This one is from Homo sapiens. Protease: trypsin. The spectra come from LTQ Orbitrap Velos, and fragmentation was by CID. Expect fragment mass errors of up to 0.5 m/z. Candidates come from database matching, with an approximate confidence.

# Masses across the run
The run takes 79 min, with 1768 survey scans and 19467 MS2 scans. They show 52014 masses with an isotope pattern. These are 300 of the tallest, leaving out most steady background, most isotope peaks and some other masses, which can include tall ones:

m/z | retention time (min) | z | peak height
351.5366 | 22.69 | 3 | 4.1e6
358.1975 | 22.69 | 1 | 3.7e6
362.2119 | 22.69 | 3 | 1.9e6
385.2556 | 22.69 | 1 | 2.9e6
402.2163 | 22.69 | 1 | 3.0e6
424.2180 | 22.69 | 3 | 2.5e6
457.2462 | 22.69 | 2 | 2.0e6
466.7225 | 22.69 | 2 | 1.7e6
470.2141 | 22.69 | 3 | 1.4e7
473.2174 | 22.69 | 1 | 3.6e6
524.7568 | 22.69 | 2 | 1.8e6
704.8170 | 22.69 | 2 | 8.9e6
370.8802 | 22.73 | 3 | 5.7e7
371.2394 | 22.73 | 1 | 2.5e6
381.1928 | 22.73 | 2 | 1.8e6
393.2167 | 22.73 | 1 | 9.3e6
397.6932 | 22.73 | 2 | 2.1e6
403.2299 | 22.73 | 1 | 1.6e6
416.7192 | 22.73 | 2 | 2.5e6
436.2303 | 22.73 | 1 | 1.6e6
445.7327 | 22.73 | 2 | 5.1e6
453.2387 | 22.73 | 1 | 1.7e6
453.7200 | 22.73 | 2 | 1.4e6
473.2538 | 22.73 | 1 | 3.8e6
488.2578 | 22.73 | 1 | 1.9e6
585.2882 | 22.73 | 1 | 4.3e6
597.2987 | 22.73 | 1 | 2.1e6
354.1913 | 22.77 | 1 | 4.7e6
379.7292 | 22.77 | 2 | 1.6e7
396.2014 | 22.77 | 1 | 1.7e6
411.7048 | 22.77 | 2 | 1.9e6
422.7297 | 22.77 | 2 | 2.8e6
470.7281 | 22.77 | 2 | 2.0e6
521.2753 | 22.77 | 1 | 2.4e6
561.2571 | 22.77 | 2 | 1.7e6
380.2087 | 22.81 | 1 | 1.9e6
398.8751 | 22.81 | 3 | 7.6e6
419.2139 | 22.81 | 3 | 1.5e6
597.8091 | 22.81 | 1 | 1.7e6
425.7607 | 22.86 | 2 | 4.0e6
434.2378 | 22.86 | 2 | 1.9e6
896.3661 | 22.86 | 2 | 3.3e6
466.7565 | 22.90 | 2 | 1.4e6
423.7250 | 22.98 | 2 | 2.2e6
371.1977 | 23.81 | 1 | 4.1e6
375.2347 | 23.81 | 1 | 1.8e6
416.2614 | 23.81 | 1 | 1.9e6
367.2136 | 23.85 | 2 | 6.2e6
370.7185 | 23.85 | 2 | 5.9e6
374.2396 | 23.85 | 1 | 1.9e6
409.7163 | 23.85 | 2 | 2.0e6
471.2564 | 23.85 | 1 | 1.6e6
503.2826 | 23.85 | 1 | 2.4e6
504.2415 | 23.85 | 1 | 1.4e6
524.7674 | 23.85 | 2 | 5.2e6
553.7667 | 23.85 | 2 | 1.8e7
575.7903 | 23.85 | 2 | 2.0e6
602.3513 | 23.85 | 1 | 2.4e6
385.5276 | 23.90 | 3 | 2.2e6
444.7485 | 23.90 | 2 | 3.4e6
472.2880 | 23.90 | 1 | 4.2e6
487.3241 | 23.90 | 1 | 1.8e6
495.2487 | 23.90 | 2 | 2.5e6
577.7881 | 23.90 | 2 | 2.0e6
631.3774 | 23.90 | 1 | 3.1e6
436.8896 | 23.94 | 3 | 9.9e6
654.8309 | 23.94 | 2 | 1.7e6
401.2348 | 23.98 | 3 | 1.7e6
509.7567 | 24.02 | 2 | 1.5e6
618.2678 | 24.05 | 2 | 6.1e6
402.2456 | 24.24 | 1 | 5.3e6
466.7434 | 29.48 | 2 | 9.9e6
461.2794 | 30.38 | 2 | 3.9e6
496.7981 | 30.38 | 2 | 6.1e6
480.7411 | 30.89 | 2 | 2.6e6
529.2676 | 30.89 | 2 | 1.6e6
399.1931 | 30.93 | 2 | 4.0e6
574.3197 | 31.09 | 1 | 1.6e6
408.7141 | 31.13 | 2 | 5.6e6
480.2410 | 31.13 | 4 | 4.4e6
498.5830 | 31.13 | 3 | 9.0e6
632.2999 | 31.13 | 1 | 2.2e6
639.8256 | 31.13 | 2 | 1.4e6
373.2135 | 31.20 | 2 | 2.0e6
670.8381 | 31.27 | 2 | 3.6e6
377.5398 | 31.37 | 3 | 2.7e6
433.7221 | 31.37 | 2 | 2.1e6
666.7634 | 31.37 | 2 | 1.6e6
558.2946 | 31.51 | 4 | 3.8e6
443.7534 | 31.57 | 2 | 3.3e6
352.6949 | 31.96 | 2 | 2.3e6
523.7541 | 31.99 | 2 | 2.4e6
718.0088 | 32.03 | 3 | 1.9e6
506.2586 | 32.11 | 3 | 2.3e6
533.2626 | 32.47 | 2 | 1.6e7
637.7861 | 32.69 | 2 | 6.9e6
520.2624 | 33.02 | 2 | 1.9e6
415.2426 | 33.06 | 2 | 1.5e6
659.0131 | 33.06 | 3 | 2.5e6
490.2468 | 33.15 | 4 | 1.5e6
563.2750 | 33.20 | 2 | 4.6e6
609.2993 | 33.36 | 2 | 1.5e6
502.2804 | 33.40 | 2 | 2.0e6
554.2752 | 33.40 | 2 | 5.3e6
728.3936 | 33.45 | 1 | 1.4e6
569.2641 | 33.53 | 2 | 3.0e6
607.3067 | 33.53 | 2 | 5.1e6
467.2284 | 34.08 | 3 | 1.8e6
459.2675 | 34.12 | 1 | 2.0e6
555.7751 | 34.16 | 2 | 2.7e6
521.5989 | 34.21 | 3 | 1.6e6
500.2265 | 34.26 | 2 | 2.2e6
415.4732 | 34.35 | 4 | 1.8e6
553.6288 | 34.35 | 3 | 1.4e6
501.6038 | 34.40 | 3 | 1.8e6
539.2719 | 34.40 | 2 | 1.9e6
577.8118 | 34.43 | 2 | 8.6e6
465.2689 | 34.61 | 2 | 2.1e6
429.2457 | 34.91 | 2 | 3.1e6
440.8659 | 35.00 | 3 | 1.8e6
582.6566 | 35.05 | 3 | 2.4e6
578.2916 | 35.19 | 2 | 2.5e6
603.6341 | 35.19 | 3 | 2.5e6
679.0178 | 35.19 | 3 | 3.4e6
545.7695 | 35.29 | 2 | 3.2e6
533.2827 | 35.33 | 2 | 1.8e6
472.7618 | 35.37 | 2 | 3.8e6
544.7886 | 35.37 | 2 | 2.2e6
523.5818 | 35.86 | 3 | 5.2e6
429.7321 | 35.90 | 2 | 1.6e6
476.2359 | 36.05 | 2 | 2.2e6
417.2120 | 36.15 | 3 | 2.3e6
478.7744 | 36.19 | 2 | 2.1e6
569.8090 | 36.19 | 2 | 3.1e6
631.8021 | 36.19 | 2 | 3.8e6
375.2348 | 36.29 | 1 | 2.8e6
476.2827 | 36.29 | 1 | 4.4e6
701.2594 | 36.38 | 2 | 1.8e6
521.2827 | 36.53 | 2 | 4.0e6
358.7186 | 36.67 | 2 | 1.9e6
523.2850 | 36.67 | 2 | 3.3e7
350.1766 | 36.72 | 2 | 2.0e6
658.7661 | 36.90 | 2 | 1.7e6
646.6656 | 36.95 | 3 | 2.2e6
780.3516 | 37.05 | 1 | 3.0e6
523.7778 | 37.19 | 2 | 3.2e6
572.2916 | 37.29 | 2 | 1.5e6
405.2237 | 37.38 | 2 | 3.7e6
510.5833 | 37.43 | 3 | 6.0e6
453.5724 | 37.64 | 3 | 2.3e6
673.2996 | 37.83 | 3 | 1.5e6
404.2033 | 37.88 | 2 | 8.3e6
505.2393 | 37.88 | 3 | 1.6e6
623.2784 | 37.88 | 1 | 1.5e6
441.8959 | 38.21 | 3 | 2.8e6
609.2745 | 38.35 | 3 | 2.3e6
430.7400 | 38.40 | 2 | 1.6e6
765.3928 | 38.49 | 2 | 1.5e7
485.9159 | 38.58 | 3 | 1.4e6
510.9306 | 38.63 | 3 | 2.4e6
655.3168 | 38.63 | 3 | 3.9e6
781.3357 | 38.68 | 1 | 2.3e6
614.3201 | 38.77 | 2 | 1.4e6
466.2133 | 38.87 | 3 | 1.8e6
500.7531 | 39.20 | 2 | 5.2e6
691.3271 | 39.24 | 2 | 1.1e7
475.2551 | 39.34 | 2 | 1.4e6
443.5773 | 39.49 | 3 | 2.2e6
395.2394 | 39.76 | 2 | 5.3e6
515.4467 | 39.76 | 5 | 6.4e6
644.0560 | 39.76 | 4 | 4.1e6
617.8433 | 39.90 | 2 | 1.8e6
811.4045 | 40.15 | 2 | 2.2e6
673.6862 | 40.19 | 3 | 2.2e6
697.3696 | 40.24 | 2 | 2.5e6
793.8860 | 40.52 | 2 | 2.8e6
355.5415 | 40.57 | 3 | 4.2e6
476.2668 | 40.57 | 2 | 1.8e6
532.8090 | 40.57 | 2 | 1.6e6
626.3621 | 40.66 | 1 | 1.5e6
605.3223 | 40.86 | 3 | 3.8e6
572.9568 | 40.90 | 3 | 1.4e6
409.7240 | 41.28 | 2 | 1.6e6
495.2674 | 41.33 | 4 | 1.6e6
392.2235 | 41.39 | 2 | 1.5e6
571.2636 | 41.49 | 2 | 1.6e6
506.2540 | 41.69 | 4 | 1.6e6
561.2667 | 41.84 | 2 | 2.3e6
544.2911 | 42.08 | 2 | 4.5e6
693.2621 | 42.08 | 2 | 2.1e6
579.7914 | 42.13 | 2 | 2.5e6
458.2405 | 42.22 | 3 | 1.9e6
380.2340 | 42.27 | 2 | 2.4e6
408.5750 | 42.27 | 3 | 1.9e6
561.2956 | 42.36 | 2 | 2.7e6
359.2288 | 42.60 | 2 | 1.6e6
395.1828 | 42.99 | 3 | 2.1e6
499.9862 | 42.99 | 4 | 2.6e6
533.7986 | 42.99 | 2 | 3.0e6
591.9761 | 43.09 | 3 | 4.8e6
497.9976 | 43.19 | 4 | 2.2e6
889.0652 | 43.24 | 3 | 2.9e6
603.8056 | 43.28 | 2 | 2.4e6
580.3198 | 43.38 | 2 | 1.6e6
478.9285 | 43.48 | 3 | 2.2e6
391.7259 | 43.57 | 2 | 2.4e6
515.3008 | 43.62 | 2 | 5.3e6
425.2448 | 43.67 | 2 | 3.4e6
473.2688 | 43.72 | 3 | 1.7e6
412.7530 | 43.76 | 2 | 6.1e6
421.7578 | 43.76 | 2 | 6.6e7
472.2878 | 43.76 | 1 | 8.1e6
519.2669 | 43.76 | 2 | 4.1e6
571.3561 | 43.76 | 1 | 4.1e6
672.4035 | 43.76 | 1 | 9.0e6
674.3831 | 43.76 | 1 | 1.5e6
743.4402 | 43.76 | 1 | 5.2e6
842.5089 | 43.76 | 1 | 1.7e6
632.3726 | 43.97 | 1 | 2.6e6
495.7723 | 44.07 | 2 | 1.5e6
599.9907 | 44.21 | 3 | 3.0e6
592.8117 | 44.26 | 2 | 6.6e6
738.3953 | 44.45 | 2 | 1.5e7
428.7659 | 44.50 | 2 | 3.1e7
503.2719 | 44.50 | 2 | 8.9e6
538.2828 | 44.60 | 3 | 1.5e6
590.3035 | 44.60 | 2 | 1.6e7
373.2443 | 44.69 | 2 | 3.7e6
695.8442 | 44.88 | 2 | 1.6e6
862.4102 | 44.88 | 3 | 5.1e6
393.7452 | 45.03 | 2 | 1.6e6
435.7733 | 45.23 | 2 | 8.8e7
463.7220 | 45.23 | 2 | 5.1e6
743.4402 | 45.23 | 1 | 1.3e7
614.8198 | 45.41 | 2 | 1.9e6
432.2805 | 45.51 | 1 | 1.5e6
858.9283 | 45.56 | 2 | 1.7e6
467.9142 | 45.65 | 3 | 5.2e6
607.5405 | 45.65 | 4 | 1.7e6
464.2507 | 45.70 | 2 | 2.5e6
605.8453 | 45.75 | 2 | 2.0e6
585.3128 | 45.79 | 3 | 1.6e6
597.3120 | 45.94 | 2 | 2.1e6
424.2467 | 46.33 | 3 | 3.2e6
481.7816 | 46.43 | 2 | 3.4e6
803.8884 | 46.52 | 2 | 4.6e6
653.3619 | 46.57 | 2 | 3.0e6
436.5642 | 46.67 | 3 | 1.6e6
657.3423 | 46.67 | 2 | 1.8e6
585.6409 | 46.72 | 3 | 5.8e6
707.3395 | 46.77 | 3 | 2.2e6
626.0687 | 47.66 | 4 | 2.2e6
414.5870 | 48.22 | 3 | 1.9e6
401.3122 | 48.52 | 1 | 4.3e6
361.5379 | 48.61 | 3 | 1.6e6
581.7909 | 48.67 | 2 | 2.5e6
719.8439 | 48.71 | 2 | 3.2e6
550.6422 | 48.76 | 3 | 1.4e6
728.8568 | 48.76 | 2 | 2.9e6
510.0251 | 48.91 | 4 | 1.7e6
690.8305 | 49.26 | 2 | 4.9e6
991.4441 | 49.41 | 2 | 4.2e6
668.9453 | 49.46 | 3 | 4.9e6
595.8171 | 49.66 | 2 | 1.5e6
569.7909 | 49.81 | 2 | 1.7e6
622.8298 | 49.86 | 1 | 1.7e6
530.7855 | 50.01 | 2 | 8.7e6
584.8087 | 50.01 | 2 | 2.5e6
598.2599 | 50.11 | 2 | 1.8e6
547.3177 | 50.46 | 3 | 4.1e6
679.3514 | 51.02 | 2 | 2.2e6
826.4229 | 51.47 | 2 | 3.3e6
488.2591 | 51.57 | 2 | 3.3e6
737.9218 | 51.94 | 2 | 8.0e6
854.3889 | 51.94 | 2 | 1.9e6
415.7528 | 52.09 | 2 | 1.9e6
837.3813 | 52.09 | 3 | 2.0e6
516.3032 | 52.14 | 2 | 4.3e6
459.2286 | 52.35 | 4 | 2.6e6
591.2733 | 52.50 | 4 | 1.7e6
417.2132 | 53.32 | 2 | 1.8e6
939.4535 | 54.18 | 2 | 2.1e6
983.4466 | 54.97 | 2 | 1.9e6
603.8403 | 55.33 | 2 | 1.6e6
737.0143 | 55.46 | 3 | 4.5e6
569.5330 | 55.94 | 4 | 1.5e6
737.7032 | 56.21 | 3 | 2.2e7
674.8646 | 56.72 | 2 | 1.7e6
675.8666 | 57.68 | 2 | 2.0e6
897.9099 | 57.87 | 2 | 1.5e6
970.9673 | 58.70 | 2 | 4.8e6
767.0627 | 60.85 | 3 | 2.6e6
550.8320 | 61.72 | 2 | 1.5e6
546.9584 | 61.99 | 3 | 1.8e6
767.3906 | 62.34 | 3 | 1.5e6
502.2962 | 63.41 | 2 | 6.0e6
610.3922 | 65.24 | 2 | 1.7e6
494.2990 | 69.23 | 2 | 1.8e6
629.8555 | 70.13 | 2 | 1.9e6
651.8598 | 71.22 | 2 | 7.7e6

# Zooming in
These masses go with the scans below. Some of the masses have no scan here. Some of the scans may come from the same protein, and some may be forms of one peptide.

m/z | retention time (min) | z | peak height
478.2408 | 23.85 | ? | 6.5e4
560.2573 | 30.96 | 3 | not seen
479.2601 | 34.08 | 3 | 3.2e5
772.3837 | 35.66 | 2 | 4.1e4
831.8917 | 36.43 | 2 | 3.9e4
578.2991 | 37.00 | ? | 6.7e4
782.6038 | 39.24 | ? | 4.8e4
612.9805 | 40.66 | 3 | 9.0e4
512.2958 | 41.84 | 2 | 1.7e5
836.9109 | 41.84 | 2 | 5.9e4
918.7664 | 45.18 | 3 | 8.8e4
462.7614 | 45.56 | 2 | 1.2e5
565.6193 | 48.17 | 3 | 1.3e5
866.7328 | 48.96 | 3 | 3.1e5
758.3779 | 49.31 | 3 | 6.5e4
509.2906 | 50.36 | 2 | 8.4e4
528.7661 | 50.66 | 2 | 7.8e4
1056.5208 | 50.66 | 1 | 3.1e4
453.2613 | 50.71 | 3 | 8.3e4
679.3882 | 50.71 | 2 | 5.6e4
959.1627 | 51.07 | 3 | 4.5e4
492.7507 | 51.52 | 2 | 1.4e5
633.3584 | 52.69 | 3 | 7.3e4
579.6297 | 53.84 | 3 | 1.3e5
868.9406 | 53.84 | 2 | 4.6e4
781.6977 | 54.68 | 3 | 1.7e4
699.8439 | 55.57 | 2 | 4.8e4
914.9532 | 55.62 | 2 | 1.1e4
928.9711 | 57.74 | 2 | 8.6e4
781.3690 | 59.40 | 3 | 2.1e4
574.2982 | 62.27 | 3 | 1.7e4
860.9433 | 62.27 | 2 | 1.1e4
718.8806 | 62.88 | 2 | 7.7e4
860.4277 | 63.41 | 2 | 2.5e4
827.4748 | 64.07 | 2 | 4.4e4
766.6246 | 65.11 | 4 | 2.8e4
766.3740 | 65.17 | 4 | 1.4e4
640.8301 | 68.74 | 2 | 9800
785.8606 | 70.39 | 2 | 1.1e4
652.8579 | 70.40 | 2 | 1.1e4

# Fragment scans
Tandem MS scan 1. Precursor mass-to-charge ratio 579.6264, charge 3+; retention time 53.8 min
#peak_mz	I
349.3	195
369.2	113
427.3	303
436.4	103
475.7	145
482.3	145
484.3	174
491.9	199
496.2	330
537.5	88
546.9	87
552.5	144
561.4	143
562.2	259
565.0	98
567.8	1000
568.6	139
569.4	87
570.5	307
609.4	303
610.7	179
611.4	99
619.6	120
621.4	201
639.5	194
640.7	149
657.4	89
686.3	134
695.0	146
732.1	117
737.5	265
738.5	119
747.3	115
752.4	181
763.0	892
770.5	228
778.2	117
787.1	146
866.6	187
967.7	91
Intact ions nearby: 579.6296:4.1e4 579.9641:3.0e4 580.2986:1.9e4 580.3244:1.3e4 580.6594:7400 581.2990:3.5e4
Putative IDs:
1) QQEIASITEQLM(+15.99)TTK (near certain)
From: Telomere-associated protein RIF1 (RIF1, Q5UIP0)
Fragment annotation: 496.2 y4, 570.5 b5, 427.3 b8-H2O^2, 609.4 y5, 737.5 y6, 770.5 b7, 621.4 b11^2, 491.9 b9-H2O^2, 349.3 y3, 866.6 y7, 484.3 y8^2, 787.1 b14-H2O^2, 695.0 b12^2, 482.3 b4-NH3, 738.5 y6 isotope, 369.2 b3-NH3 or y6^2, 436.4 b8^2, 565.0 b10^2, 967.7 y8, 657.4 b6

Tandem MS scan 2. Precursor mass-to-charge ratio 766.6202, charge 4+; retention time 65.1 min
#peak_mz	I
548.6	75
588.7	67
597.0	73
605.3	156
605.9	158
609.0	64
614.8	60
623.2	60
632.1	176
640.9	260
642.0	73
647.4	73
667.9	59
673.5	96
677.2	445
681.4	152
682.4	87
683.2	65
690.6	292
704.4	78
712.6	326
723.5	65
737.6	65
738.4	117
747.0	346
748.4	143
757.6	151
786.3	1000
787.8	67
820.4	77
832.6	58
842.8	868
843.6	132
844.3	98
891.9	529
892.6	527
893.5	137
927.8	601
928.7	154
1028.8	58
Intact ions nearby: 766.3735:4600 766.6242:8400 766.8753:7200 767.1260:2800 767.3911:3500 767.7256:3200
Putative IDs:
1) SSENKM(+15.99)DSSNLAVIFAPNLLQTSEGHEK isolated at M+1 (likely)
2) SSENKM(+15.99)DSSNLAVIFAPN(+0.98)LLQTSEGHEK (long shot)
From: Rho GTPase-activating protein 11A (ARHGAP11A, Q6P4F7) (or a close relative)
Fragment annotation for the first candidate: 786.3 y14^2, 842.8 y15^2, 927.8 y17^2, 891.9 y16^2, 677.2 y12^2, 747.0 b14^2, 712.6 y13^2, 690.6 b13^2, 640.9 b12^2, 605.3 b11^2, 820.4 b15^2

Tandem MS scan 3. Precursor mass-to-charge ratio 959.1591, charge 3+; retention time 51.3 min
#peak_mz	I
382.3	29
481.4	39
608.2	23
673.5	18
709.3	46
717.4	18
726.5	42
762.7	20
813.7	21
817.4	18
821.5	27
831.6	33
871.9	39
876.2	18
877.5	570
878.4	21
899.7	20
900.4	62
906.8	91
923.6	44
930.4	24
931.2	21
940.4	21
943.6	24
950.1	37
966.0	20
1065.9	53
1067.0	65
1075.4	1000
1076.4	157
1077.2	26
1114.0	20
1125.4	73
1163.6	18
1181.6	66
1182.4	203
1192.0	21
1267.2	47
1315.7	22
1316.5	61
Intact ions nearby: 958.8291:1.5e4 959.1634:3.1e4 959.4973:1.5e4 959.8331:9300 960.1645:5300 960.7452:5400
Putative IDs:
1) SASPGINVPPGTN(+0.98)RPGLGQNENLSAIEGK (toss-up)
2) SASPGINVPPGTNRPGLGQ(+0.98)NENLSAIEGK (long shot)
From: Zinc finger protein 521 (ZNF521, Q96K83), if the peptide is right
Fragment annotation for the first candidate: 1075.4 y21^2, 877.5 y26^3, 1182.4 y23^2, 906.8 y27^3, 1125.4 y22^2, 1267.2 y25^2, 709.3 b8-NH3, 726.5 b8, 831.6 y8, 1315.7 y26^2, 717.4 y7

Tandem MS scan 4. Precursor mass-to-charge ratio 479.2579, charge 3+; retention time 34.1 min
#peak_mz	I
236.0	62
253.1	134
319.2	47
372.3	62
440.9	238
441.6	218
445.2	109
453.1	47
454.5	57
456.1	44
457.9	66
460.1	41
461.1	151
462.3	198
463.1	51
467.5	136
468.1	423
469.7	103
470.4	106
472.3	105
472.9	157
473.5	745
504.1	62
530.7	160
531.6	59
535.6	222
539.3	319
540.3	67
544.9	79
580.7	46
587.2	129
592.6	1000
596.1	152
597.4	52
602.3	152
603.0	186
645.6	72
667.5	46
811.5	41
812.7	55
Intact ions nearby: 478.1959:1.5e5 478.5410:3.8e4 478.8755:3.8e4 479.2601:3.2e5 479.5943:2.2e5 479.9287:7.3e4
Putative IDs:
1) DHNIRPGESAIVK (near certain)
From: Zinc finger protein 521 (ZNF521, Q96K83)
Fragment annotation: 592.6 y11^2, 473.5 precursor-H2O^3, 539.3 b10^2, 535.6 y10^2, 462.3 b4-H2O, 596.1 b11^2, 253.1 b2, 645.6 b12^2

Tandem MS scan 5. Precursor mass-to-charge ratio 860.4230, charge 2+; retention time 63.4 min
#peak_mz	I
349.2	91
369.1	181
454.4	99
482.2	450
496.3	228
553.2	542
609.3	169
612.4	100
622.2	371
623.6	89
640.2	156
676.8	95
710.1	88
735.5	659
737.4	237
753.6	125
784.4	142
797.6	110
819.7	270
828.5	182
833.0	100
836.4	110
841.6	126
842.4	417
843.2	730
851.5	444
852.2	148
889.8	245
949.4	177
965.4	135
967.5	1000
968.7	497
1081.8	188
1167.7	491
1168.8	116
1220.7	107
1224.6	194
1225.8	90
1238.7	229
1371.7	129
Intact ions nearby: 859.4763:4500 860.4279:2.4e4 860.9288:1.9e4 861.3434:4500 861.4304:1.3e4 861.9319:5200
Relative to scan 1, the neutral mass is about 17.03 Da lighter. The peaks in common include that scan's y3, y4, y5, y6 and y8. Moved by the same mass: scan 1's b5 to 553.2, b6 to 640.2.
Putative IDs:
1) (-17.03)-QQEIASITEQLM(+15.99)TTK (near certain)
From: Telomere-associated protein RIF1 (RIF1, Q5UIP0)
Fragment annotation: 967.5 y8, 553.2 b5, 968.7 y8 isotope, 1167.7 y10, 482.2 b4, 851.5 precursor-H2O^2, 622.2 b6-H2O, 737.4 y6, 1238.7 y11, 496.3 y4, 1224.6 b11, 369.1 b3, 949.4 y8-H2O, 609.3 y5, 640.2 b6, 965.4 b9-H2O, 1371.7 b12, 1168.8 y10 isotope, 836.4 b8-H2O, 1220.7 y11-H2O, 612.4 a6, 676.8 y12^2, 349.2 y3, 1225.8 b11 isotope

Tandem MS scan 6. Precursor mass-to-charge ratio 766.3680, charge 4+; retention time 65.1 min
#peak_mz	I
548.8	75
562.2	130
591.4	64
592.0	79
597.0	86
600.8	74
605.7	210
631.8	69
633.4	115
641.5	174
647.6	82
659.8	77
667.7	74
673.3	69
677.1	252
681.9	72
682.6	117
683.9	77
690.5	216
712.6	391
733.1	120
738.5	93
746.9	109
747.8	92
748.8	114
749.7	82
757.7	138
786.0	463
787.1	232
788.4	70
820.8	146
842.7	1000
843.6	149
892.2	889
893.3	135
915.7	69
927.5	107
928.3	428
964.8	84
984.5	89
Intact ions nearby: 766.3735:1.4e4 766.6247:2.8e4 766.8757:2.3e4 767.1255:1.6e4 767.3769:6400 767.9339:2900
Putative IDs:
1) SSENKM(+15.99)DSSNLAVIFAPNLLQTSEGHEK (very likely)
From: Rho GTPase-activating protein 11A (ARHGAP11A, Q6P4F7) (or a close relative)
Fragment annotation: 842.7 y15^2, 892.2 y16^2, 786.0 y14^2, 712.6 y13^2, 677.1 y12^2, 690.5 b13^2, 820.8 b15^2, 746.9 b14^2, 927.5 y17^2, 984.5 y18^2, 548.8 b10^2

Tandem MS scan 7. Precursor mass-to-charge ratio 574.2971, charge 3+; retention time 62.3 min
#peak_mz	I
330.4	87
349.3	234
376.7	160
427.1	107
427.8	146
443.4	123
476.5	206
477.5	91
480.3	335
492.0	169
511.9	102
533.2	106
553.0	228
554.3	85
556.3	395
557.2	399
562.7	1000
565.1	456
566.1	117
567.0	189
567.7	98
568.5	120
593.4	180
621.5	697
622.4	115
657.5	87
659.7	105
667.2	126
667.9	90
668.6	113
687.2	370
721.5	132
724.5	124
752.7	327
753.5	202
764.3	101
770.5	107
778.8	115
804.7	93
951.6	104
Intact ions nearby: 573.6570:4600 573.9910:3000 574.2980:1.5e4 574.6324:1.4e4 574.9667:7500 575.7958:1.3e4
Relative to scan 1, the neutral mass is about 15.99 Da lighter. Shared peaks include that scan's b6, b7, b10^2, b11^2 and y3. Shifted by that mass, divided by the ion's charge: that scan's b12^2 to 687.2, y4 to 480.3, y5 to 593.4, y6 to 721.5, y8 to 951.6.
Putative IDs:
1) QQEIASITEQLMTTK (near certain)
From: Telomere-associated protein RIF1 (RIF1, Q5UIP0)
Fragment annotation: 621.5 b11^2, 565.1 b10^2, 687.2 b12^2, 480.3 y4, 349.3 y3, 476.5 y8^2, 593.4 y5, 492.0 b9-H2O^2, 721.5 y6, 568.5 precursor-H2O^3, 668.6 y12^2, 770.5 b7, 533.2 y9^2, 951.6 y8, 657.5 b6

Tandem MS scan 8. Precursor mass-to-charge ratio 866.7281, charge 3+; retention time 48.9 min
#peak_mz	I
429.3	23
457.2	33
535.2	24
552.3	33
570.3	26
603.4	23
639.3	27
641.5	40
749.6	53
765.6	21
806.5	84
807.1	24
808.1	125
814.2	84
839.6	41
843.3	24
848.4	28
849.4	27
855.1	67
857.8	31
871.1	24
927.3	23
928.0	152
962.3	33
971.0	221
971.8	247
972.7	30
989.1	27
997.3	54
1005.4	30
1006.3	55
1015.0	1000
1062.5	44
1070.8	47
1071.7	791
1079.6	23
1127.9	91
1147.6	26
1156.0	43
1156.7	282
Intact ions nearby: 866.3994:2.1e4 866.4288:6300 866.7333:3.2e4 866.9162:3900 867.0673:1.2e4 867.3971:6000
Putative IDs:
1) ASQGLLSSIEN(+0.98)SESDSSEAKEEGSR (toss-up)
2) ASQGLLSSIENSESDSSEAKEEGSR isolated at M+1 (toss-up)
From: Telomere-associated protein RIF1 (RIF1, Q5UIP0), if the peptide is right
Fragment annotation for the first candidate: 1015.0 y19^2, 1071.7 y20^2, 1156.7 y22^2, 971.8 y18^2, 928.0 y17^2, 808.1 y23-H2O^3, 1127.9 y21^2, 814.2 y23^3, 749.6 y14^2, 641.5 y12^2, 457.2 b5, 552.3 b6-H2O, 639.3 b7-H2O, 570.3 b6, 1079.6 y10

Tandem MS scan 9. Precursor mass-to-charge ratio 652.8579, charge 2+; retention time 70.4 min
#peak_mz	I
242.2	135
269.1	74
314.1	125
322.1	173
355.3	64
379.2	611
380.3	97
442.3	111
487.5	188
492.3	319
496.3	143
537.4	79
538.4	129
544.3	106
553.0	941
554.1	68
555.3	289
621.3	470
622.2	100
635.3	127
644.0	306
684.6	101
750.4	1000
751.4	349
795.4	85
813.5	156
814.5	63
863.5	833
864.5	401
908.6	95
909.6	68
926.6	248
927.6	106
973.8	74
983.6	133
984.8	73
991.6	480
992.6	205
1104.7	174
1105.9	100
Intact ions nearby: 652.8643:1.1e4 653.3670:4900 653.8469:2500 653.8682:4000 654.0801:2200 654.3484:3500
Putative IDs:
1) SLLQLEELGFR (near certain)
From: Telomere-associated protein RIF1 (RIF1, Q5UIP0)
Fragment annotation: 750.4 y6, 553.0 y9^2, 863.5 y7, 379.2 y3, 991.6 y8, 621.3 y5, 864.5 y7 isotope, 751.4 y6 isotope, 492.3 y4, 644.0 precursor-H2O^2, 555.3 b5, 926.6 b8, 992.6 y8 isotope, 487.5 y8-H2O^2, 1104.7 y9, 322.1 y2, 813.5 b7, 496.3 y8^2, 983.6 b9, 538.4 b5-NH3, 314.1 b3, 442.3 b4, 927.6 b8 isotope, 622.2 y5 isotope, 380.3 y3 isotope, 908.6 b8-H2O, 795.4 b7-H2O, 537.4 b5-H2O, 984.8 b9 isotope, 814.5 b7 isotope

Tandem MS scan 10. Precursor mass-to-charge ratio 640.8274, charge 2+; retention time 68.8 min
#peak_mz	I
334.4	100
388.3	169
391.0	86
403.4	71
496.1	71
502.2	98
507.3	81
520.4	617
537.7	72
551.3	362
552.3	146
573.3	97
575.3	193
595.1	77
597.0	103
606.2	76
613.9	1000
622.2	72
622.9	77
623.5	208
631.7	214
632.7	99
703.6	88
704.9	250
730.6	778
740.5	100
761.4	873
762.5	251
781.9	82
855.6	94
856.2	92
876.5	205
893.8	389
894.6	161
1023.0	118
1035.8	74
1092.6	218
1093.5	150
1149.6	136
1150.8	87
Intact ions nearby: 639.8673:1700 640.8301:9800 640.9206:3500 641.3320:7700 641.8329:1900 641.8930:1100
Putative IDs:
1) VSFADPIYQAGL (near certain)
From: Telomere-associated protein RIF1 (RIF1, Q5UIP0)
Fragment annotation: 761.4 y7, 730.6 b7, 520.4 b5, 893.8 b8, 551.3 y5, 762.5 y7 isotope, 1092.6 b10, 876.5 y8, 388.3 y4, 894.6 b8 isotope, 1093.5 b10 isotope, 552.3 y5 isotope, 1149.6 b11, 334.4 b3, 502.2 b5-H2O, 1150.8 b11 isotope

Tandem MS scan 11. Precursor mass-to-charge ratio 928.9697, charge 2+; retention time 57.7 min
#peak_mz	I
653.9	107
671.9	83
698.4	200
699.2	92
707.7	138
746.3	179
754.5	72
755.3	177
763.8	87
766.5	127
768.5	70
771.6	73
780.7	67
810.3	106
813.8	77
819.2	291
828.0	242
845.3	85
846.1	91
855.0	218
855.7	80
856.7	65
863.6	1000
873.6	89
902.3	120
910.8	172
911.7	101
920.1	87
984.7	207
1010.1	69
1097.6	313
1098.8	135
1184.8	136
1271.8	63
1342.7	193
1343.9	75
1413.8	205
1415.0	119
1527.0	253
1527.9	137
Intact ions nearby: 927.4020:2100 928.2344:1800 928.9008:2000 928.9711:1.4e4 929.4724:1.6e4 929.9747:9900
Putative IDs:
1) THISSQNSELSSAALQAL (near certain)
From: Telomere-associated protein RIF1 (RIF1, Q5UIP0)
Fragment annotation: 863.6 b17^2, 1097.6 b10, 1527.0 b15, 828.0 b16^2, 984.7 b9 or y10-H2O, 1413.8 b14, 1342.7 b13, 707.7 b14^2, 1527.9 b15 isotope, 1184.8 b11, 1098.8 b10 isotope, 873.6 y9, 920.1 precursor-H2O^2, 671.9 b13^2, 1343.9 b13 isotope, 768.5 b7, 1271.8 b12

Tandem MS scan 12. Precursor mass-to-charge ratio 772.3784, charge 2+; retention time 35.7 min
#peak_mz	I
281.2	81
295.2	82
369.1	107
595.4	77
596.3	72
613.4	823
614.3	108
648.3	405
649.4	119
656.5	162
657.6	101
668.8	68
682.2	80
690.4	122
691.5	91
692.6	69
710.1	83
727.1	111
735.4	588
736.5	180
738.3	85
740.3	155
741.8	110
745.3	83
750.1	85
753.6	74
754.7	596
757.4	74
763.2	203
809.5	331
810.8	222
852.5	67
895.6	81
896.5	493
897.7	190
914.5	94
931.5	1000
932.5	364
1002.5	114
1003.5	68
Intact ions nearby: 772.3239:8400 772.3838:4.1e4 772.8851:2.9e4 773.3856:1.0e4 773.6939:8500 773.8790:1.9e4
Putative IDs:
1) KADVQAPVSPSETSQ (very likely)
From: Telomere-associated protein RIF1 (RIF1, Q5UIP0)
Fragment annotation: 931.5 y9, 613.4 b6, 735.4 y7, 896.5 b9, 648.3 y6, 932.5 y9 isotope, 809.5 b8, 736.5 y7 isotope, 649.4 y6 isotope, 1002.5 y10, 614.3 b6 isotope, 914.5 y9-NH3, 595.4 b6-H2O, 1003.5 y10 isotope

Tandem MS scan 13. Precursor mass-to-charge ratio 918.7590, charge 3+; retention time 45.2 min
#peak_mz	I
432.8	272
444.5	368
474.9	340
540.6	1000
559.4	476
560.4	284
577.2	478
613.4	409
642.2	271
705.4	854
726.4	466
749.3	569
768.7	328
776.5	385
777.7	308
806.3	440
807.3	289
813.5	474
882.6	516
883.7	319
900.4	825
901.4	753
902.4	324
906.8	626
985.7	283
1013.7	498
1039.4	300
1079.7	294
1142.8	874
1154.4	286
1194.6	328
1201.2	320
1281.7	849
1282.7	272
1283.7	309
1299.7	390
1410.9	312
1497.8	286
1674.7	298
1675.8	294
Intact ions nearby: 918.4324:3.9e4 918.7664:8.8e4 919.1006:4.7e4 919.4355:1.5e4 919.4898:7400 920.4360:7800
Putative IDs:
1) RASQGLLSSIENSESDSSEAKEEGSR isolated at M+1 (toss-up)
2) RASQGLLSSIEN(+0.98)SESDSSEAKEEGSR (long shot)
From: Telomere-associated protein RIF1 (RIF1, Q5UIP0)
Fragment annotation for the first candidate: 540.6 y10^2, 1142.8 b11, 705.4 y6, 1281.7 y12, 900.4 b9, 749.3 y14^2, 882.6 b9-H2O, 1013.7 b10, 577.2 y5, 813.5 b8, 726.4 b7, 806.3 y15^2, 613.4 b6, 776.5 y7, 1194.6 y11, 883.7 b9-H2O isotope, 1410.9 y13, 1674.7 b16, 1079.7 y10, 1675.8 b16 isotope, 1497.8 y14, 985.7 a10, 1282.7 y12 isotope

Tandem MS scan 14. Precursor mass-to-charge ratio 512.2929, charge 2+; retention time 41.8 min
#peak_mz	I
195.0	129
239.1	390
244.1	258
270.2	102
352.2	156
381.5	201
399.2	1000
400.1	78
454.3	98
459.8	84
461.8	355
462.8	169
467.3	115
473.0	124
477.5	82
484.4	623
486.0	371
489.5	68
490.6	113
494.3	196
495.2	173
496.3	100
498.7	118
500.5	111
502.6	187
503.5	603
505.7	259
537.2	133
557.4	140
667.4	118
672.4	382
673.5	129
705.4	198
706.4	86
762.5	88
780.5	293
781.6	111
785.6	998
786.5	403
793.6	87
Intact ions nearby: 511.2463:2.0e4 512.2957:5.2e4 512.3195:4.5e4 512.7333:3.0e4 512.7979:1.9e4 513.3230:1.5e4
Putative IDs:
1) THLDTVLPK (near certain)
From: Zinc finger protein 521 (ZNF521, Q96K83)
Fragment annotation: 785.6 y7, 503.5 precursor-H2O^2, 786.5 y7 isotope, 239.1 b2, 672.4 y6, 461.8 y8^2, 780.5 b7, 244.1 y2, 352.2 b3, 557.4 y5, 673.5 y6 isotope, 667.4 b6, 467.3 b4, 781.6 b7 isotope, 762.5 b7-H2O

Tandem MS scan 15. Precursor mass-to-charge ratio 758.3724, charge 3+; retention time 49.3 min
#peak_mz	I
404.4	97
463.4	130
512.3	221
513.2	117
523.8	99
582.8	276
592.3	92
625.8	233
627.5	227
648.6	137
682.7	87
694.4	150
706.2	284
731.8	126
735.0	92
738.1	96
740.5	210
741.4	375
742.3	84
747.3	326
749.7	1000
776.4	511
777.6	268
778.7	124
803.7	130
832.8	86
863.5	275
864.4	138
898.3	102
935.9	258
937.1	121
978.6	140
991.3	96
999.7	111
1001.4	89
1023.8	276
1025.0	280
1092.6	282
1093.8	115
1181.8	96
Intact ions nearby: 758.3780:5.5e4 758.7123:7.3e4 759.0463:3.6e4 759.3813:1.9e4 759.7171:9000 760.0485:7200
Putative IDs:
1) LRELDPSLVSANDSPSGMQTR (near certain)
From: Telomere-associated protein RIF1 (RIF1, Q5UIP0)
Fragment annotation: 749.7 b14^2, 776.4 y7, 706.2 b13^2, 1092.6 y10, 1023.8 b9, 863.5 y8, 777.6 y7 isotope, 935.9 b18^2, 625.8 y12^2, 627.5 b5, 512.3 b4 or b9^2, 740.5 b14-H2O^2, 978.6 y9, 864.4 y8 isotope, 648.6 b12^2, 1093.8 y10 isotope, 999.7 b19^2, 404.4 y3, 1181.8 b11, 592.3 y5

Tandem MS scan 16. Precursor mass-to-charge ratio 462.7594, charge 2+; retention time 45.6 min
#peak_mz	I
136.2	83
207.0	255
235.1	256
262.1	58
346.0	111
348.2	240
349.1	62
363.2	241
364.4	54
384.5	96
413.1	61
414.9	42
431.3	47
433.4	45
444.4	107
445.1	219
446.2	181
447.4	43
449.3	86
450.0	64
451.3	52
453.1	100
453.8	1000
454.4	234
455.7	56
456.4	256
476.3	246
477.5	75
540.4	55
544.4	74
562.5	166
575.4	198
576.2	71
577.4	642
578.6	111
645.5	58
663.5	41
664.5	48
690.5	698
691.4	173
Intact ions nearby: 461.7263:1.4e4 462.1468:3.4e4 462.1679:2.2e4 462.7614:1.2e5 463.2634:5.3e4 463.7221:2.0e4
Putative IDs:
1) AYLTLTSR (near certain)
From: Telomere-associated protein RIF1 (RIF1, Q5UIP0)
Fragment annotation: 453.8 precursor-H2O^2, 690.5 y6, 577.4 y5, 235.1 b2, 207.0 a2, 476.3 y4, 363.2 y3, 348.2 b3, 691.4 y6 isotope, 562.5 b5, 346.0 y6^2, 449.3 b4, 136.2 imm. Y, 477.5 y4 isotope, 544.4 b5-H2O, 645.5 b6-H2O, 262.1 y2, 431.3 b4-H2O, 663.5 b6

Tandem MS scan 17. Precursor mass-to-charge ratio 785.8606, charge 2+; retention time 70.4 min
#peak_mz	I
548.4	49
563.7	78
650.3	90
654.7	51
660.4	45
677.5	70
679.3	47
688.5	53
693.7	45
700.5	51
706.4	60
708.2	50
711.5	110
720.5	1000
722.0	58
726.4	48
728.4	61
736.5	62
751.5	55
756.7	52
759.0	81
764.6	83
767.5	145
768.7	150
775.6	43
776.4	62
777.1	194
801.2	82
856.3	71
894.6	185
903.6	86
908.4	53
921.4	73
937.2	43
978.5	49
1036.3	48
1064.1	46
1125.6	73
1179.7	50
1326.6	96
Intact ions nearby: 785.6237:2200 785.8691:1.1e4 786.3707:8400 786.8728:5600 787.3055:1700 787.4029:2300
Putative IDs:
1) IM(+15.99)SSLEDEGFSNLL (likely)
From: Telomere-associated protein RIF1 (RIF1, Q5UIP0), if the peptide is right
Fragment annotation: 720.5 y13-H2O^2 or b13^2, 777.1 precursor-H2O^2, 894.6 y8, 1326.6 b12, 650.3 y6, 903.6 b8-H2O, 1125.6 b10, 921.4 b8, 677.5 b6, 548.4 b5, 978.5 b9

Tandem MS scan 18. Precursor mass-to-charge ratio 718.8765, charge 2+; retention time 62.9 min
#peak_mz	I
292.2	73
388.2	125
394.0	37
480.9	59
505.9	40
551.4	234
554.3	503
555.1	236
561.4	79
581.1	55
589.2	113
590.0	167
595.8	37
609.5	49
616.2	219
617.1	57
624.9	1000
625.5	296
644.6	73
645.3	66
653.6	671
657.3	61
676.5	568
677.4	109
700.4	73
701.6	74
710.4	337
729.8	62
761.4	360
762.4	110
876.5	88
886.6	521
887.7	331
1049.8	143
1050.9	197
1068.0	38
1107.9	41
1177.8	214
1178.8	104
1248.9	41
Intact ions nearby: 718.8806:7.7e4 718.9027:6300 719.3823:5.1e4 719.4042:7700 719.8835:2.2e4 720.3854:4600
Compared with scan 10, this peptide measures about 156.10 Da heavier. Shared peaks include that scan's y4, y5, y7 and y8. Shifted by that mass: scan 10's b5 to 676.5 (b6 here), b7 to 886.6 (b8 here), b8 to 1049.8 (b9 here), b10 to 1248.9 (b11 here).
Putative IDs:
1) RVSFADPIYQAGL (near certain)
From: Telomere-associated protein RIF1 (RIF1, Q5UIP0)
Fragment annotation: 624.9 b11^2, 653.6 b12^2, 676.5 b6, 886.6 b8, 761.4 y7, 710.4 precursor-H2O^2, 887.7 b8 isotope, 551.4 y5, 1177.8 b10, 1049.8 b9, 388.2 y4, 589.2 b10^2, 762.4 y7 isotope, 677.4 b6 isotope, 1178.8 b10 isotope, 876.5 y8, 561.4 b5, 1248.9 b11

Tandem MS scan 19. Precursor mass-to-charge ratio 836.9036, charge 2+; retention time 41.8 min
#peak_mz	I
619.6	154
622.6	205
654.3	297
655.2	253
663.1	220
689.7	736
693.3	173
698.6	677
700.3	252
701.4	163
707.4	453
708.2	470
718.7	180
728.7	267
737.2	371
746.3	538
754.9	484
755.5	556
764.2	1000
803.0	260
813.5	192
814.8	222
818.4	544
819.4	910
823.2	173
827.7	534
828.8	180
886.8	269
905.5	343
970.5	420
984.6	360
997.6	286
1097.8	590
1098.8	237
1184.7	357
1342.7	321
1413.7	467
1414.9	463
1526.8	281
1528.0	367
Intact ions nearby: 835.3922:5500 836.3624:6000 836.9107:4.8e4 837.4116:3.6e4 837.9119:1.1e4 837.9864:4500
Relative to scan 11, the neutral mass is about 184.13 Da lighter. Recurring here: that scan's b10, b11, b13, b14, b14^2 and b15. Shifted by that mass: scan 11's y9 to 689.7 (y7 here).
Putative IDs:
1) THISSQNSELSSAALQ (near certain)
From: Telomere-associated protein RIF1 (RIF1, Q5UIP0)
Fragment annotation: 764.2 b15^2, 689.7 y7, 1097.8 b10, 818.4 y8, 827.7 precursor-H2O^2, 1413.7 b14, 1414.9 b14 isotope, 707.4 b14^2, 984.6 b9, 1184.7 b11, 905.5 y9, 1342.7 b13, 654.3 b6, 1526.8 b15, 1098.8 b10 isotope

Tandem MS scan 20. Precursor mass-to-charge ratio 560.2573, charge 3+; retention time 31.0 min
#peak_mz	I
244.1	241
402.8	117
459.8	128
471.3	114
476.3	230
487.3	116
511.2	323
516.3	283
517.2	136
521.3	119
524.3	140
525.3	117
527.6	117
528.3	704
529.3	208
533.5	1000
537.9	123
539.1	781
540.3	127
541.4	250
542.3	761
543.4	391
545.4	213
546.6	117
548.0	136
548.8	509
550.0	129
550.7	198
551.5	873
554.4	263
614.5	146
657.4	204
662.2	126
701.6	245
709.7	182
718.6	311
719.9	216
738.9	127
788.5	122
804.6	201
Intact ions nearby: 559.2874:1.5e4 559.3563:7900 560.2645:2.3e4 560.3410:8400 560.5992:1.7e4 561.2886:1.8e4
Putative IDs:
1) LKENENM(+15.99)M(+15.99)EGNLPK (very likely)
From: Rho GTPase-activating protein 11A (ARHGAP11A, Q6P4F7)
Fragment annotation: 533.5 y9^2, 528.3 y5, 718.6 b12^2, 554.4 precursor-H2O^3, 244.1 y2, 476.3 y8^2, 529.3 y5 isotope, 657.4 y6, 804.6 y7, 614.5 b5, 662.2 b11^2, 402.8 y7^2, 471.3 y4

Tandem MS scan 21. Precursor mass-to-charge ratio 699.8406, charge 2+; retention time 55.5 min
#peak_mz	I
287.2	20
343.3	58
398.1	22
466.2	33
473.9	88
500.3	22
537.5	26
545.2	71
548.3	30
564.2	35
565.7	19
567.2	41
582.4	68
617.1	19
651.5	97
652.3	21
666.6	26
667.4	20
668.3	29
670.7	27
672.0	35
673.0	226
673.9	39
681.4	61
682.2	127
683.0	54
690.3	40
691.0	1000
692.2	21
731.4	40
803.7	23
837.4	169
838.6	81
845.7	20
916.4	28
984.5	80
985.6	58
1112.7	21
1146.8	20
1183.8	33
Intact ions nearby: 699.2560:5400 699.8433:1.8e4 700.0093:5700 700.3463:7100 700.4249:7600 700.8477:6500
Putative IDs:
1) QSAQFWNATFAK (near certain)
From: Telomere-associated protein RIF1 (RIF1, Q5UIP0)
Fragment annotation: 691.0 precursor-H2O^2, 837.4 y7, 651.5 y6, 838.6 y7 isotope, 984.5 y8, 545.2 b5-NH3, 985.6 y8 isotope, 731.4 b6-NH3, 1183.8 y10, 466.2 y4, 916.4 b8-NH3, 537.5 y5, 398.1 b4-NH3, 1112.7 y9, 287.2 b3

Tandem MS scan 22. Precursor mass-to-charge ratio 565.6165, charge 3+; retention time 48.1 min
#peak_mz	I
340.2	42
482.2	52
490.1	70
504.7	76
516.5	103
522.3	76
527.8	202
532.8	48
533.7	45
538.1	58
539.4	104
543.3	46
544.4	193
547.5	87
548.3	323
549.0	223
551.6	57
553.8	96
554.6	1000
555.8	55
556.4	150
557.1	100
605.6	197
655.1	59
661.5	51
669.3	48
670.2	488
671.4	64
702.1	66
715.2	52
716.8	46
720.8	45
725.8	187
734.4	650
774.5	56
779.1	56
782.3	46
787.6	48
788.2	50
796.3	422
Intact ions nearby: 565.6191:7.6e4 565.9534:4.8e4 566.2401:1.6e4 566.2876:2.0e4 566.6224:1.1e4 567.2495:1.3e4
Putative IDs:
1) NNQETM(+15.99)IKTDFLPK (very likely)
From: Telomere-associated protein RIF1 (RIF1, Q5UIP0)
Fragment annotation: 554.6 y9^2, 670.2 y11^2 or b11^2, 527.8 y13^3, 605.6 y10^2

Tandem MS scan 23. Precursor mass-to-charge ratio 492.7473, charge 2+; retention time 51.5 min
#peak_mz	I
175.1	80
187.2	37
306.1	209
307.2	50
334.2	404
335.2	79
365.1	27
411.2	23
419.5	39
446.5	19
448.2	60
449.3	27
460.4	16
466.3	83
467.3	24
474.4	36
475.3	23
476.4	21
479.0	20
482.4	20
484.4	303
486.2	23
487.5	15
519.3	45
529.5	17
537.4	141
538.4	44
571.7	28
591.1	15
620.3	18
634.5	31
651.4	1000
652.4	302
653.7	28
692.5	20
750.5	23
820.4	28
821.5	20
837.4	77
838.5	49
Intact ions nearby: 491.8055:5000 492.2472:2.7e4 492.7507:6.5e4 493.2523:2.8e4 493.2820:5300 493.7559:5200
Relative to scan 21, the neutral mass is about 414.19 Da lighter. Recurring here: that scan's y4, y5, y6 and y7.
Putative IDs:
1) FWNATFAK (near certain)
From: Telomere-associated protein RIF1 (RIF1, Q5UIP0)
Fragment annotation: 651.4 y6, 334.2 b2, 652.4 y6 isotope, 306.1 a2, 537.4 y5, 466.3 y4, 837.4 y7, 448.2 b3, 519.3 b4, 538.4 y5 isotope, 467.3 y4 isotope, 750.5 b6-NH3, 620.3 b5

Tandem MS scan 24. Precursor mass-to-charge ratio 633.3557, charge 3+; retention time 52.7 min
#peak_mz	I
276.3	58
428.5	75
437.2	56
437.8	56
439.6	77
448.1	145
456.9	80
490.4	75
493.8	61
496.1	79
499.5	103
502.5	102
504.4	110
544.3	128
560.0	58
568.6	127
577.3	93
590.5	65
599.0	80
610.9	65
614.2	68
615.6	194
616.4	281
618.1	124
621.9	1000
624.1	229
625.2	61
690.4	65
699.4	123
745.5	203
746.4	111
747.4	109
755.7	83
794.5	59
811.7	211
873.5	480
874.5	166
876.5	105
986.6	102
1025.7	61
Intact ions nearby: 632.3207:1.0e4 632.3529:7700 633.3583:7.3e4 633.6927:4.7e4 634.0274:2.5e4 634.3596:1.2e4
Putative IDs:
1) QKLIAEQTLQENLIEK (near certain)
From: Telomere-associated protein RIF1 (RIF1, Q5UIP0)
Fragment annotation: 873.5 y7, 616.4 y5, 745.5 y6, 874.5 y7 isotope, 544.3 y9^2, 568.6 b10-H2O^2, 746.4 y6 isotope, 504.4 b9-H2O^2, 876.5 b15^2 or y15-H2O^2, 986.6 y8, 577.3 b10^2, 755.7 b13^2, 456.9 b8^2, 493.8 y8^2, 1025.7 b9, 794.5 b7-NH3, 276.3 y2, 437.2 y7^2

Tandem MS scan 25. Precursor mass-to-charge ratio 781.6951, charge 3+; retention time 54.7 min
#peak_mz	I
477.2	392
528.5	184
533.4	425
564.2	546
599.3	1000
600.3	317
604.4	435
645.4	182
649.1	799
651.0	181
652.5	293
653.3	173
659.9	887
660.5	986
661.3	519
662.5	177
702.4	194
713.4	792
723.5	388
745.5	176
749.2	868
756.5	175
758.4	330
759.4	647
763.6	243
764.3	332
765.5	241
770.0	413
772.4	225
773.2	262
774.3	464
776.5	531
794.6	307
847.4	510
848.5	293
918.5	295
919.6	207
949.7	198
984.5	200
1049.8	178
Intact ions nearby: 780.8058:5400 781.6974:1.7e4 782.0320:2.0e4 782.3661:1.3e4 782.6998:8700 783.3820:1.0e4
Putative IDs:
1) M(+15.99)EAEPAEPLAAAVEAAN(+0.98)GAEQTR (very likely)
From: Smoothelin (SMTN, P53814)
Fragment annotation: 599.3 b12^2, 749.2 b15^2, 649.1 b13^2, 713.4 b14^2, 564.2 b11^2, 776.5 y7, 847.4 y8, 774.3 b7, 604.4 y5, 533.4 y4, 477.2 b4, 918.5 y9, 848.5 y8 isotope, 919.6 y9 isotope, 984.5 b9, 528.5 b10^2

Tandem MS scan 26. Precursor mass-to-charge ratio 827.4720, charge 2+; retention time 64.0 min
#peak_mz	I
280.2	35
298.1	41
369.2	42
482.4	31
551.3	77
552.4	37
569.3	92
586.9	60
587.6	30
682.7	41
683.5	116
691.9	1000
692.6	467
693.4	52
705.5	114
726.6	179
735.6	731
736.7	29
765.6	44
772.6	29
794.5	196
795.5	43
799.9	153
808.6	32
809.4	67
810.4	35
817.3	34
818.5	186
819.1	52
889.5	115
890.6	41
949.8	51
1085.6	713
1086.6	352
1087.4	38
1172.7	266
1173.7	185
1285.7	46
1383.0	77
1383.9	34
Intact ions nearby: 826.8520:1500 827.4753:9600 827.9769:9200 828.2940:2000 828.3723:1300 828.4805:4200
Putative IDs:
1) ALSPLSPVAIEQTSLK (near certain)
From: Zinc finger protein 521 (ZNF521, Q96K83)
Fragment annotation: 691.9 y13^2, 735.6 y14^2, 1085.6 y10, 1086.6 y10 isotope, 1172.7 y11, 1173.7 y11 isotope, 726.6 y14-H2O^2, 889.5 y8, 705.5 y6, 569.3 b6, 551.3 b6-H2O, 586.9 y11^2, 949.8 b10, 1285.7 y12, 765.6 b8, 369.2 b4, 890.6 y8 isotope, 552.4 b6-H2O isotope, 808.6 a9, 482.4 b5

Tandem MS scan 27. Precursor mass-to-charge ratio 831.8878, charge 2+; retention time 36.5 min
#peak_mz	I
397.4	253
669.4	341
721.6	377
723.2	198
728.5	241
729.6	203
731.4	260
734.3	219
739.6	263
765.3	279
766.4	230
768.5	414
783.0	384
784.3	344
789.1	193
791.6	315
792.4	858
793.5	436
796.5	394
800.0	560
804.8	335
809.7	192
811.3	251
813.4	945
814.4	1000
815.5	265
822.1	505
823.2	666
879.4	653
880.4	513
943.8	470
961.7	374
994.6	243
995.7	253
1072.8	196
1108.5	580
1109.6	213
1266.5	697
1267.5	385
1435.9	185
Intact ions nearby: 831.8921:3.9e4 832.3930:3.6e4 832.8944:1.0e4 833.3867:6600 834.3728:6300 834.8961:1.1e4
Putative IDs:
1) PSLVSANDSPSGM(+15.99)QTR (likely)
2) PSLVSANDSP(+15.99)SGMQTR (long shot)
From: Telomere-associated protein RIF1 (RIF1, Q5UIP0)
Fragment annotation for the first candidate: 792.4 y7, 1266.5 y12, 823.2 precursor-H2O^2, 879.4 y8, 1108.5 y10, 793.5 y7 isotope, 1267.5 y12 isotope, 784.3 b8, 669.4 b7, 397.4 b4, 994.6 y9, 1109.6 y10 isotope

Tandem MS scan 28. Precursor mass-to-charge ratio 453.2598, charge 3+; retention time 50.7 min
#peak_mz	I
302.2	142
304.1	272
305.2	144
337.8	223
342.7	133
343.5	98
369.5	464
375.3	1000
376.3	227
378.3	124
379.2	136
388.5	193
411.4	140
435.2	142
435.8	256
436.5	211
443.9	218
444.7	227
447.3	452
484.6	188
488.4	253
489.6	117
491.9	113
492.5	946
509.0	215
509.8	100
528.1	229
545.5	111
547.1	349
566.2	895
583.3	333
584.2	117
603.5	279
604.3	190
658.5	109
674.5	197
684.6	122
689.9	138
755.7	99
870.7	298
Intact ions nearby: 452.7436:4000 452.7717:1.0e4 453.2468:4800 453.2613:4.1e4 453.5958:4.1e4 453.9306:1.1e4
Putative IDs:
1) KLLEVTADLAER (near certain)
From: Smoothelin (SMTN, P53814)
Fragment annotation: 375.3 y3, 492.5 b9^2, 369.5 b7-H2O^2, 447.3 precursor-H2O^3, 870.7 b8, 603.5 y5, 304.1 y2, 435.8 b8^2, 488.4 y4, 528.1 b10^2, 376.3 y3 isotope, 337.8 y6^2, 674.5 y6, 388.5 y7^2, 484.6 b4, 378.3 b7^2, 684.6 b6, 755.7 b7

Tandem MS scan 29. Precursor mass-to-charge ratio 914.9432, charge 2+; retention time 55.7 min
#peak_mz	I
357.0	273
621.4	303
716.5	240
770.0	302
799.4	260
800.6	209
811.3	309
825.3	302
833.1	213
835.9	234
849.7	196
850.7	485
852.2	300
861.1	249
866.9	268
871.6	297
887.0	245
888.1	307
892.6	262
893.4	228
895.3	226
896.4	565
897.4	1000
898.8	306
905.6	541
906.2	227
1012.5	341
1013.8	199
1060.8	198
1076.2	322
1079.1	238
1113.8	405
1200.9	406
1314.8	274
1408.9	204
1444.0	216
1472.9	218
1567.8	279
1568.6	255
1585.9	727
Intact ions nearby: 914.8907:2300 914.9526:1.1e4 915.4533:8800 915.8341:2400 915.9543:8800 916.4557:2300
Putative IDs:
1) ASNLENSTYDLYTIPK (near certain)
From: Coatomer subunit alpha (COPA, P53621)
Fragment annotation: 1585.9 b14, 905.6 precursor-H2O^2, 1200.9 y10, 1113.8 y9, 1012.5 y8, 621.4 y5, 1567.8 b14-H2O, 1314.8 y11, 799.4 b8-H2O, 1568.6 b14-H2O isotope, 716.5 b7, 835.9 y14^2, 1472.9 b13, 1444.0 y12, 849.7 y7

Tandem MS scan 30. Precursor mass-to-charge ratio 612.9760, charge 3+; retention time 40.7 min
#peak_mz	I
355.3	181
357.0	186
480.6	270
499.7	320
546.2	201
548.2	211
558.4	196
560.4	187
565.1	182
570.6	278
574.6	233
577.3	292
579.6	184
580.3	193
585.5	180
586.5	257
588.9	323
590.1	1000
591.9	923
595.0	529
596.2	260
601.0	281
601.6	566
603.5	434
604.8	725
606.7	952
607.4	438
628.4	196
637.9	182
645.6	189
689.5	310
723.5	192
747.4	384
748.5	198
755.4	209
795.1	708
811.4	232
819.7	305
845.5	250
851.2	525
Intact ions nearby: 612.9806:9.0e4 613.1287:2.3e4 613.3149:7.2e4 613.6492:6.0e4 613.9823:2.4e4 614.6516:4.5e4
Putative IDs:
1) M(+15.99)TGEEGKEVITEIEKK (very likely)
From: Telomere-associated protein RIF1 (RIF1, Q5UIP0)
Fragment annotation: 795.1 y14^2, 747.4 y6, 845.5 y15^2, 546.2 b5-H2O or b10^2, 748.5 y6 isotope, 628.4 y5-H2O or y11-H2O^2, 637.9 y11^2

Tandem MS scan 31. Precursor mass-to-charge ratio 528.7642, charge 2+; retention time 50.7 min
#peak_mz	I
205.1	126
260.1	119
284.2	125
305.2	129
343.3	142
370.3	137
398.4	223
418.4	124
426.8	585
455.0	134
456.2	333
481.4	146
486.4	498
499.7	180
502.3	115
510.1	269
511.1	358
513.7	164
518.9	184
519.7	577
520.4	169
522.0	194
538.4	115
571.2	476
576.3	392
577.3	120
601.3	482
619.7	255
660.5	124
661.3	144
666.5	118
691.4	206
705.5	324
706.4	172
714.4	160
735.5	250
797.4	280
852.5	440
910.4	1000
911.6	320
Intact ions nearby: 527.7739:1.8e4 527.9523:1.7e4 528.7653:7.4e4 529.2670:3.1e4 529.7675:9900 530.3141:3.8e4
Putative IDs:
1) GFFEGTIASK (very likely)
From: Coatomer subunit alpha (COPA, P53621)
Fragment annotation: 910.4 b9, 426.8 y8^2, 519.7 precursor-H2O^2, 852.5 y8, 576.3 y6, 705.5 y7, 911.6 b9 isotope, 706.4 y7 isotope, 481.4 b4, 305.2 y3, 205.1 b2, 418.4 y4, 577.3 y6 isotope, 260.1 y5^2, 502.3 y5-NH3, 538.4 b5

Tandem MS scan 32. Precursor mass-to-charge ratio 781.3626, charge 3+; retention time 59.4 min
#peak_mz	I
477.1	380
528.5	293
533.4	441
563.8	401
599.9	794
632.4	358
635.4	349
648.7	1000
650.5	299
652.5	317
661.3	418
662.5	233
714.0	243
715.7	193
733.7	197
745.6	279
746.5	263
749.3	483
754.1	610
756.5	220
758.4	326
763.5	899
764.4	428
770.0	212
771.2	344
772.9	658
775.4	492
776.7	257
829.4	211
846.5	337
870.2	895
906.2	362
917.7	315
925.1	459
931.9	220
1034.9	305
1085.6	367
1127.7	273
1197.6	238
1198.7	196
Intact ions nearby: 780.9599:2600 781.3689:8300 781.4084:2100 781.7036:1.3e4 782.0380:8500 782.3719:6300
Against scan 25, this peptide measures about 1.00 Da lighter. Recurring here: scan 25's b4, b10^2, b11^2, b13^2, b15^2 and y4.
Putative IDs:
1) M(+15.99)EAEPAEPLAAAVEAANGAEQTR (very likely)
From: Smoothelin (SMTN, P53814)
Fragment annotation: 648.7 b13^2, 870.2 b18^2, 775.4 y7, 749.3 b15^2, 533.4 y4, 661.3 y6, 563.8 b11^2, 477.1 b4, 846.5 y8, 917.7 y9, 528.5 b10^2, 1197.6 b12, 756.5 b7-H2O, 829.4 y8-NH3, 1198.7 b12 isotope

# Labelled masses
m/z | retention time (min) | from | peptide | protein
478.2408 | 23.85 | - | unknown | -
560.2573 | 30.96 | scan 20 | LKENENM(+15.99)M(+15.99)EGNLPK | ARHGAP11A
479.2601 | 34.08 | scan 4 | DHNIRPGESAIVK | ZNF521
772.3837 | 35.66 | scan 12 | KADVQAPVSPSETSQ | RIF1
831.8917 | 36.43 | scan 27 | PSLVSANDSPSGM(+15.99)QTR (site uncertain) | RIF1
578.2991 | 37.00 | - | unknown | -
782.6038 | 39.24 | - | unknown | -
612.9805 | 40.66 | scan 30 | M(+15.99)TGEEGKEVITEIEKK | RIF1
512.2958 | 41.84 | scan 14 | THLDTVLPK | ZNF521
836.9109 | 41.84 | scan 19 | THISSQNSELSSAALQ | RIF1
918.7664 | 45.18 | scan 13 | RASQGLLSSIENSESDSSEAKEEGSR isolated at M+1 (uncertain) | RIF1
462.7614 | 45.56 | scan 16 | AYLTLTSR | RIF1
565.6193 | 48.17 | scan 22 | NNQETM(+15.99)IKTDFLPK | RIF1
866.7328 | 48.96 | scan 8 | ASQGLLSSIEN(+0.98)SESDSSEAKEEGSR (only a guess) | RIF1, if the peptide is right
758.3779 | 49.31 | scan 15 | LRELDPSLVSANDSPSGMQTR | RIF1
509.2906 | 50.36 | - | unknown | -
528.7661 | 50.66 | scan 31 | GFFEGTIASK | COPA
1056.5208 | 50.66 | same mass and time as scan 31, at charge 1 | GFFEGTIASK | COPA
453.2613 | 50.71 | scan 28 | KLLEVTADLAER | SMTN
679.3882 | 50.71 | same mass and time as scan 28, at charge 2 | KLLEVTADLAER | SMTN
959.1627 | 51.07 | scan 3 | SASPGINVPPGTN(+0.98)RPGLGQNENLSAIEGK (uncertain) | ZNF521, if the peptide is right
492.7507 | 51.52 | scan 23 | FWNATFAK | RIF1
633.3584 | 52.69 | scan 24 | QKLIAEQTLQENLIEK | RIF1
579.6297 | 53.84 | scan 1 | QQEIASITEQLM(+15.99)TTK | RIF1
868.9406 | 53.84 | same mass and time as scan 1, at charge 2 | QQEIASITEQLM(+15.99)TTK | RIF1
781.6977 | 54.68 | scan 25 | M(+15.99)EAEPAEPLAAAVEAAN(+0.98)GAEQTR | SMTN
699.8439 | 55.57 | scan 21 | QSAQFWNATFAK | RIF1
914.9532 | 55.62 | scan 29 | ASNLENSTYDLYTIPK | COPA
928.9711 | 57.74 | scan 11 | THISSQNSELSSAALQAL | RIF1
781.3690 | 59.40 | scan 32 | M(+15.99)EAEPAEPLAAAVEAANGAEQTR | SMTN
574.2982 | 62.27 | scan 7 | QQEIASITEQLMTTK | RIF1
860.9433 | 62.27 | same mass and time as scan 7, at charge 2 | QQEIASITEQLMTTK | RIF1
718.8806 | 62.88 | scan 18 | RVSFADPIYQAGL | RIF1
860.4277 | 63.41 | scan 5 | (-17.03)-QQEIASITEQLM(+15.99)TTK | RIF1
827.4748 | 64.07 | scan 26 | ALSPLSPVAIEQTSLK | ZNF521
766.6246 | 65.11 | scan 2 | SSENKM(+15.99)DSSNLAVIFAPNLLQTSEGHEK isolated at M+1 (uncertain) | ARHGAP11A (or a close relative)
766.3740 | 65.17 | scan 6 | SSENKM(+15.99)DSSNLAVIFAPNLLQTSEGHEK | ARHGAP11A (or a close relative)
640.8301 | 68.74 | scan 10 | VSFADPIYQAGL | RIF1
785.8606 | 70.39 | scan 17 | IM(+15.99)SSLEDEGFSNLL (uncertain) | RIF1, if the peptide is right
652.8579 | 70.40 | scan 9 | SLLQLEELGFR | RIF1

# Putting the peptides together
- Scans 1, 5, 7, 9, 10, 11, 12, 13, 15, 16, 18, 19, 21, 22, 23, 24, 27 and 30: 16 peptides of Telomere-associated protein RIF1 (RIF1, Q5UIP0). These scans cover residues 29-52, 62-79, 218-232, 273-283, 930-941, 1251-1264, 1466-1481, 1540-1565, 1764-1778, 2148-2168 and 2203-2215 of its 2472 residues. Scans 8 and 17 may belong here too.
- Scans 2, 6 and 20: 2 peptides of Rho GTPase-activating protein 11A (ARHGAP11A, Q6P4F7). These scans cover residues 185-212 and 737-750 of its 1023 residues. 1 of the peptides could also come from a close relative.
- Scans 4, 14 and 26: 3 peptides of Zinc finger protein 521 (ZNF521, Q96K83). These scans cover residues 603-618, 655-663 and 908-920 of its 1311 residues. Scan 3 may belong here too.
- Scans 25, 28 and 32: 2 peptides of Smoothelin (SMTN, P53814). These scans cover residues 16-27 and 545-567 of its 917 residues.
- Scans 29 and 31: 2 peptides of Coatomer subunit alpha (COPA, P53621). These scans cover residues 383-398 and 816-825 of its 1224 residues.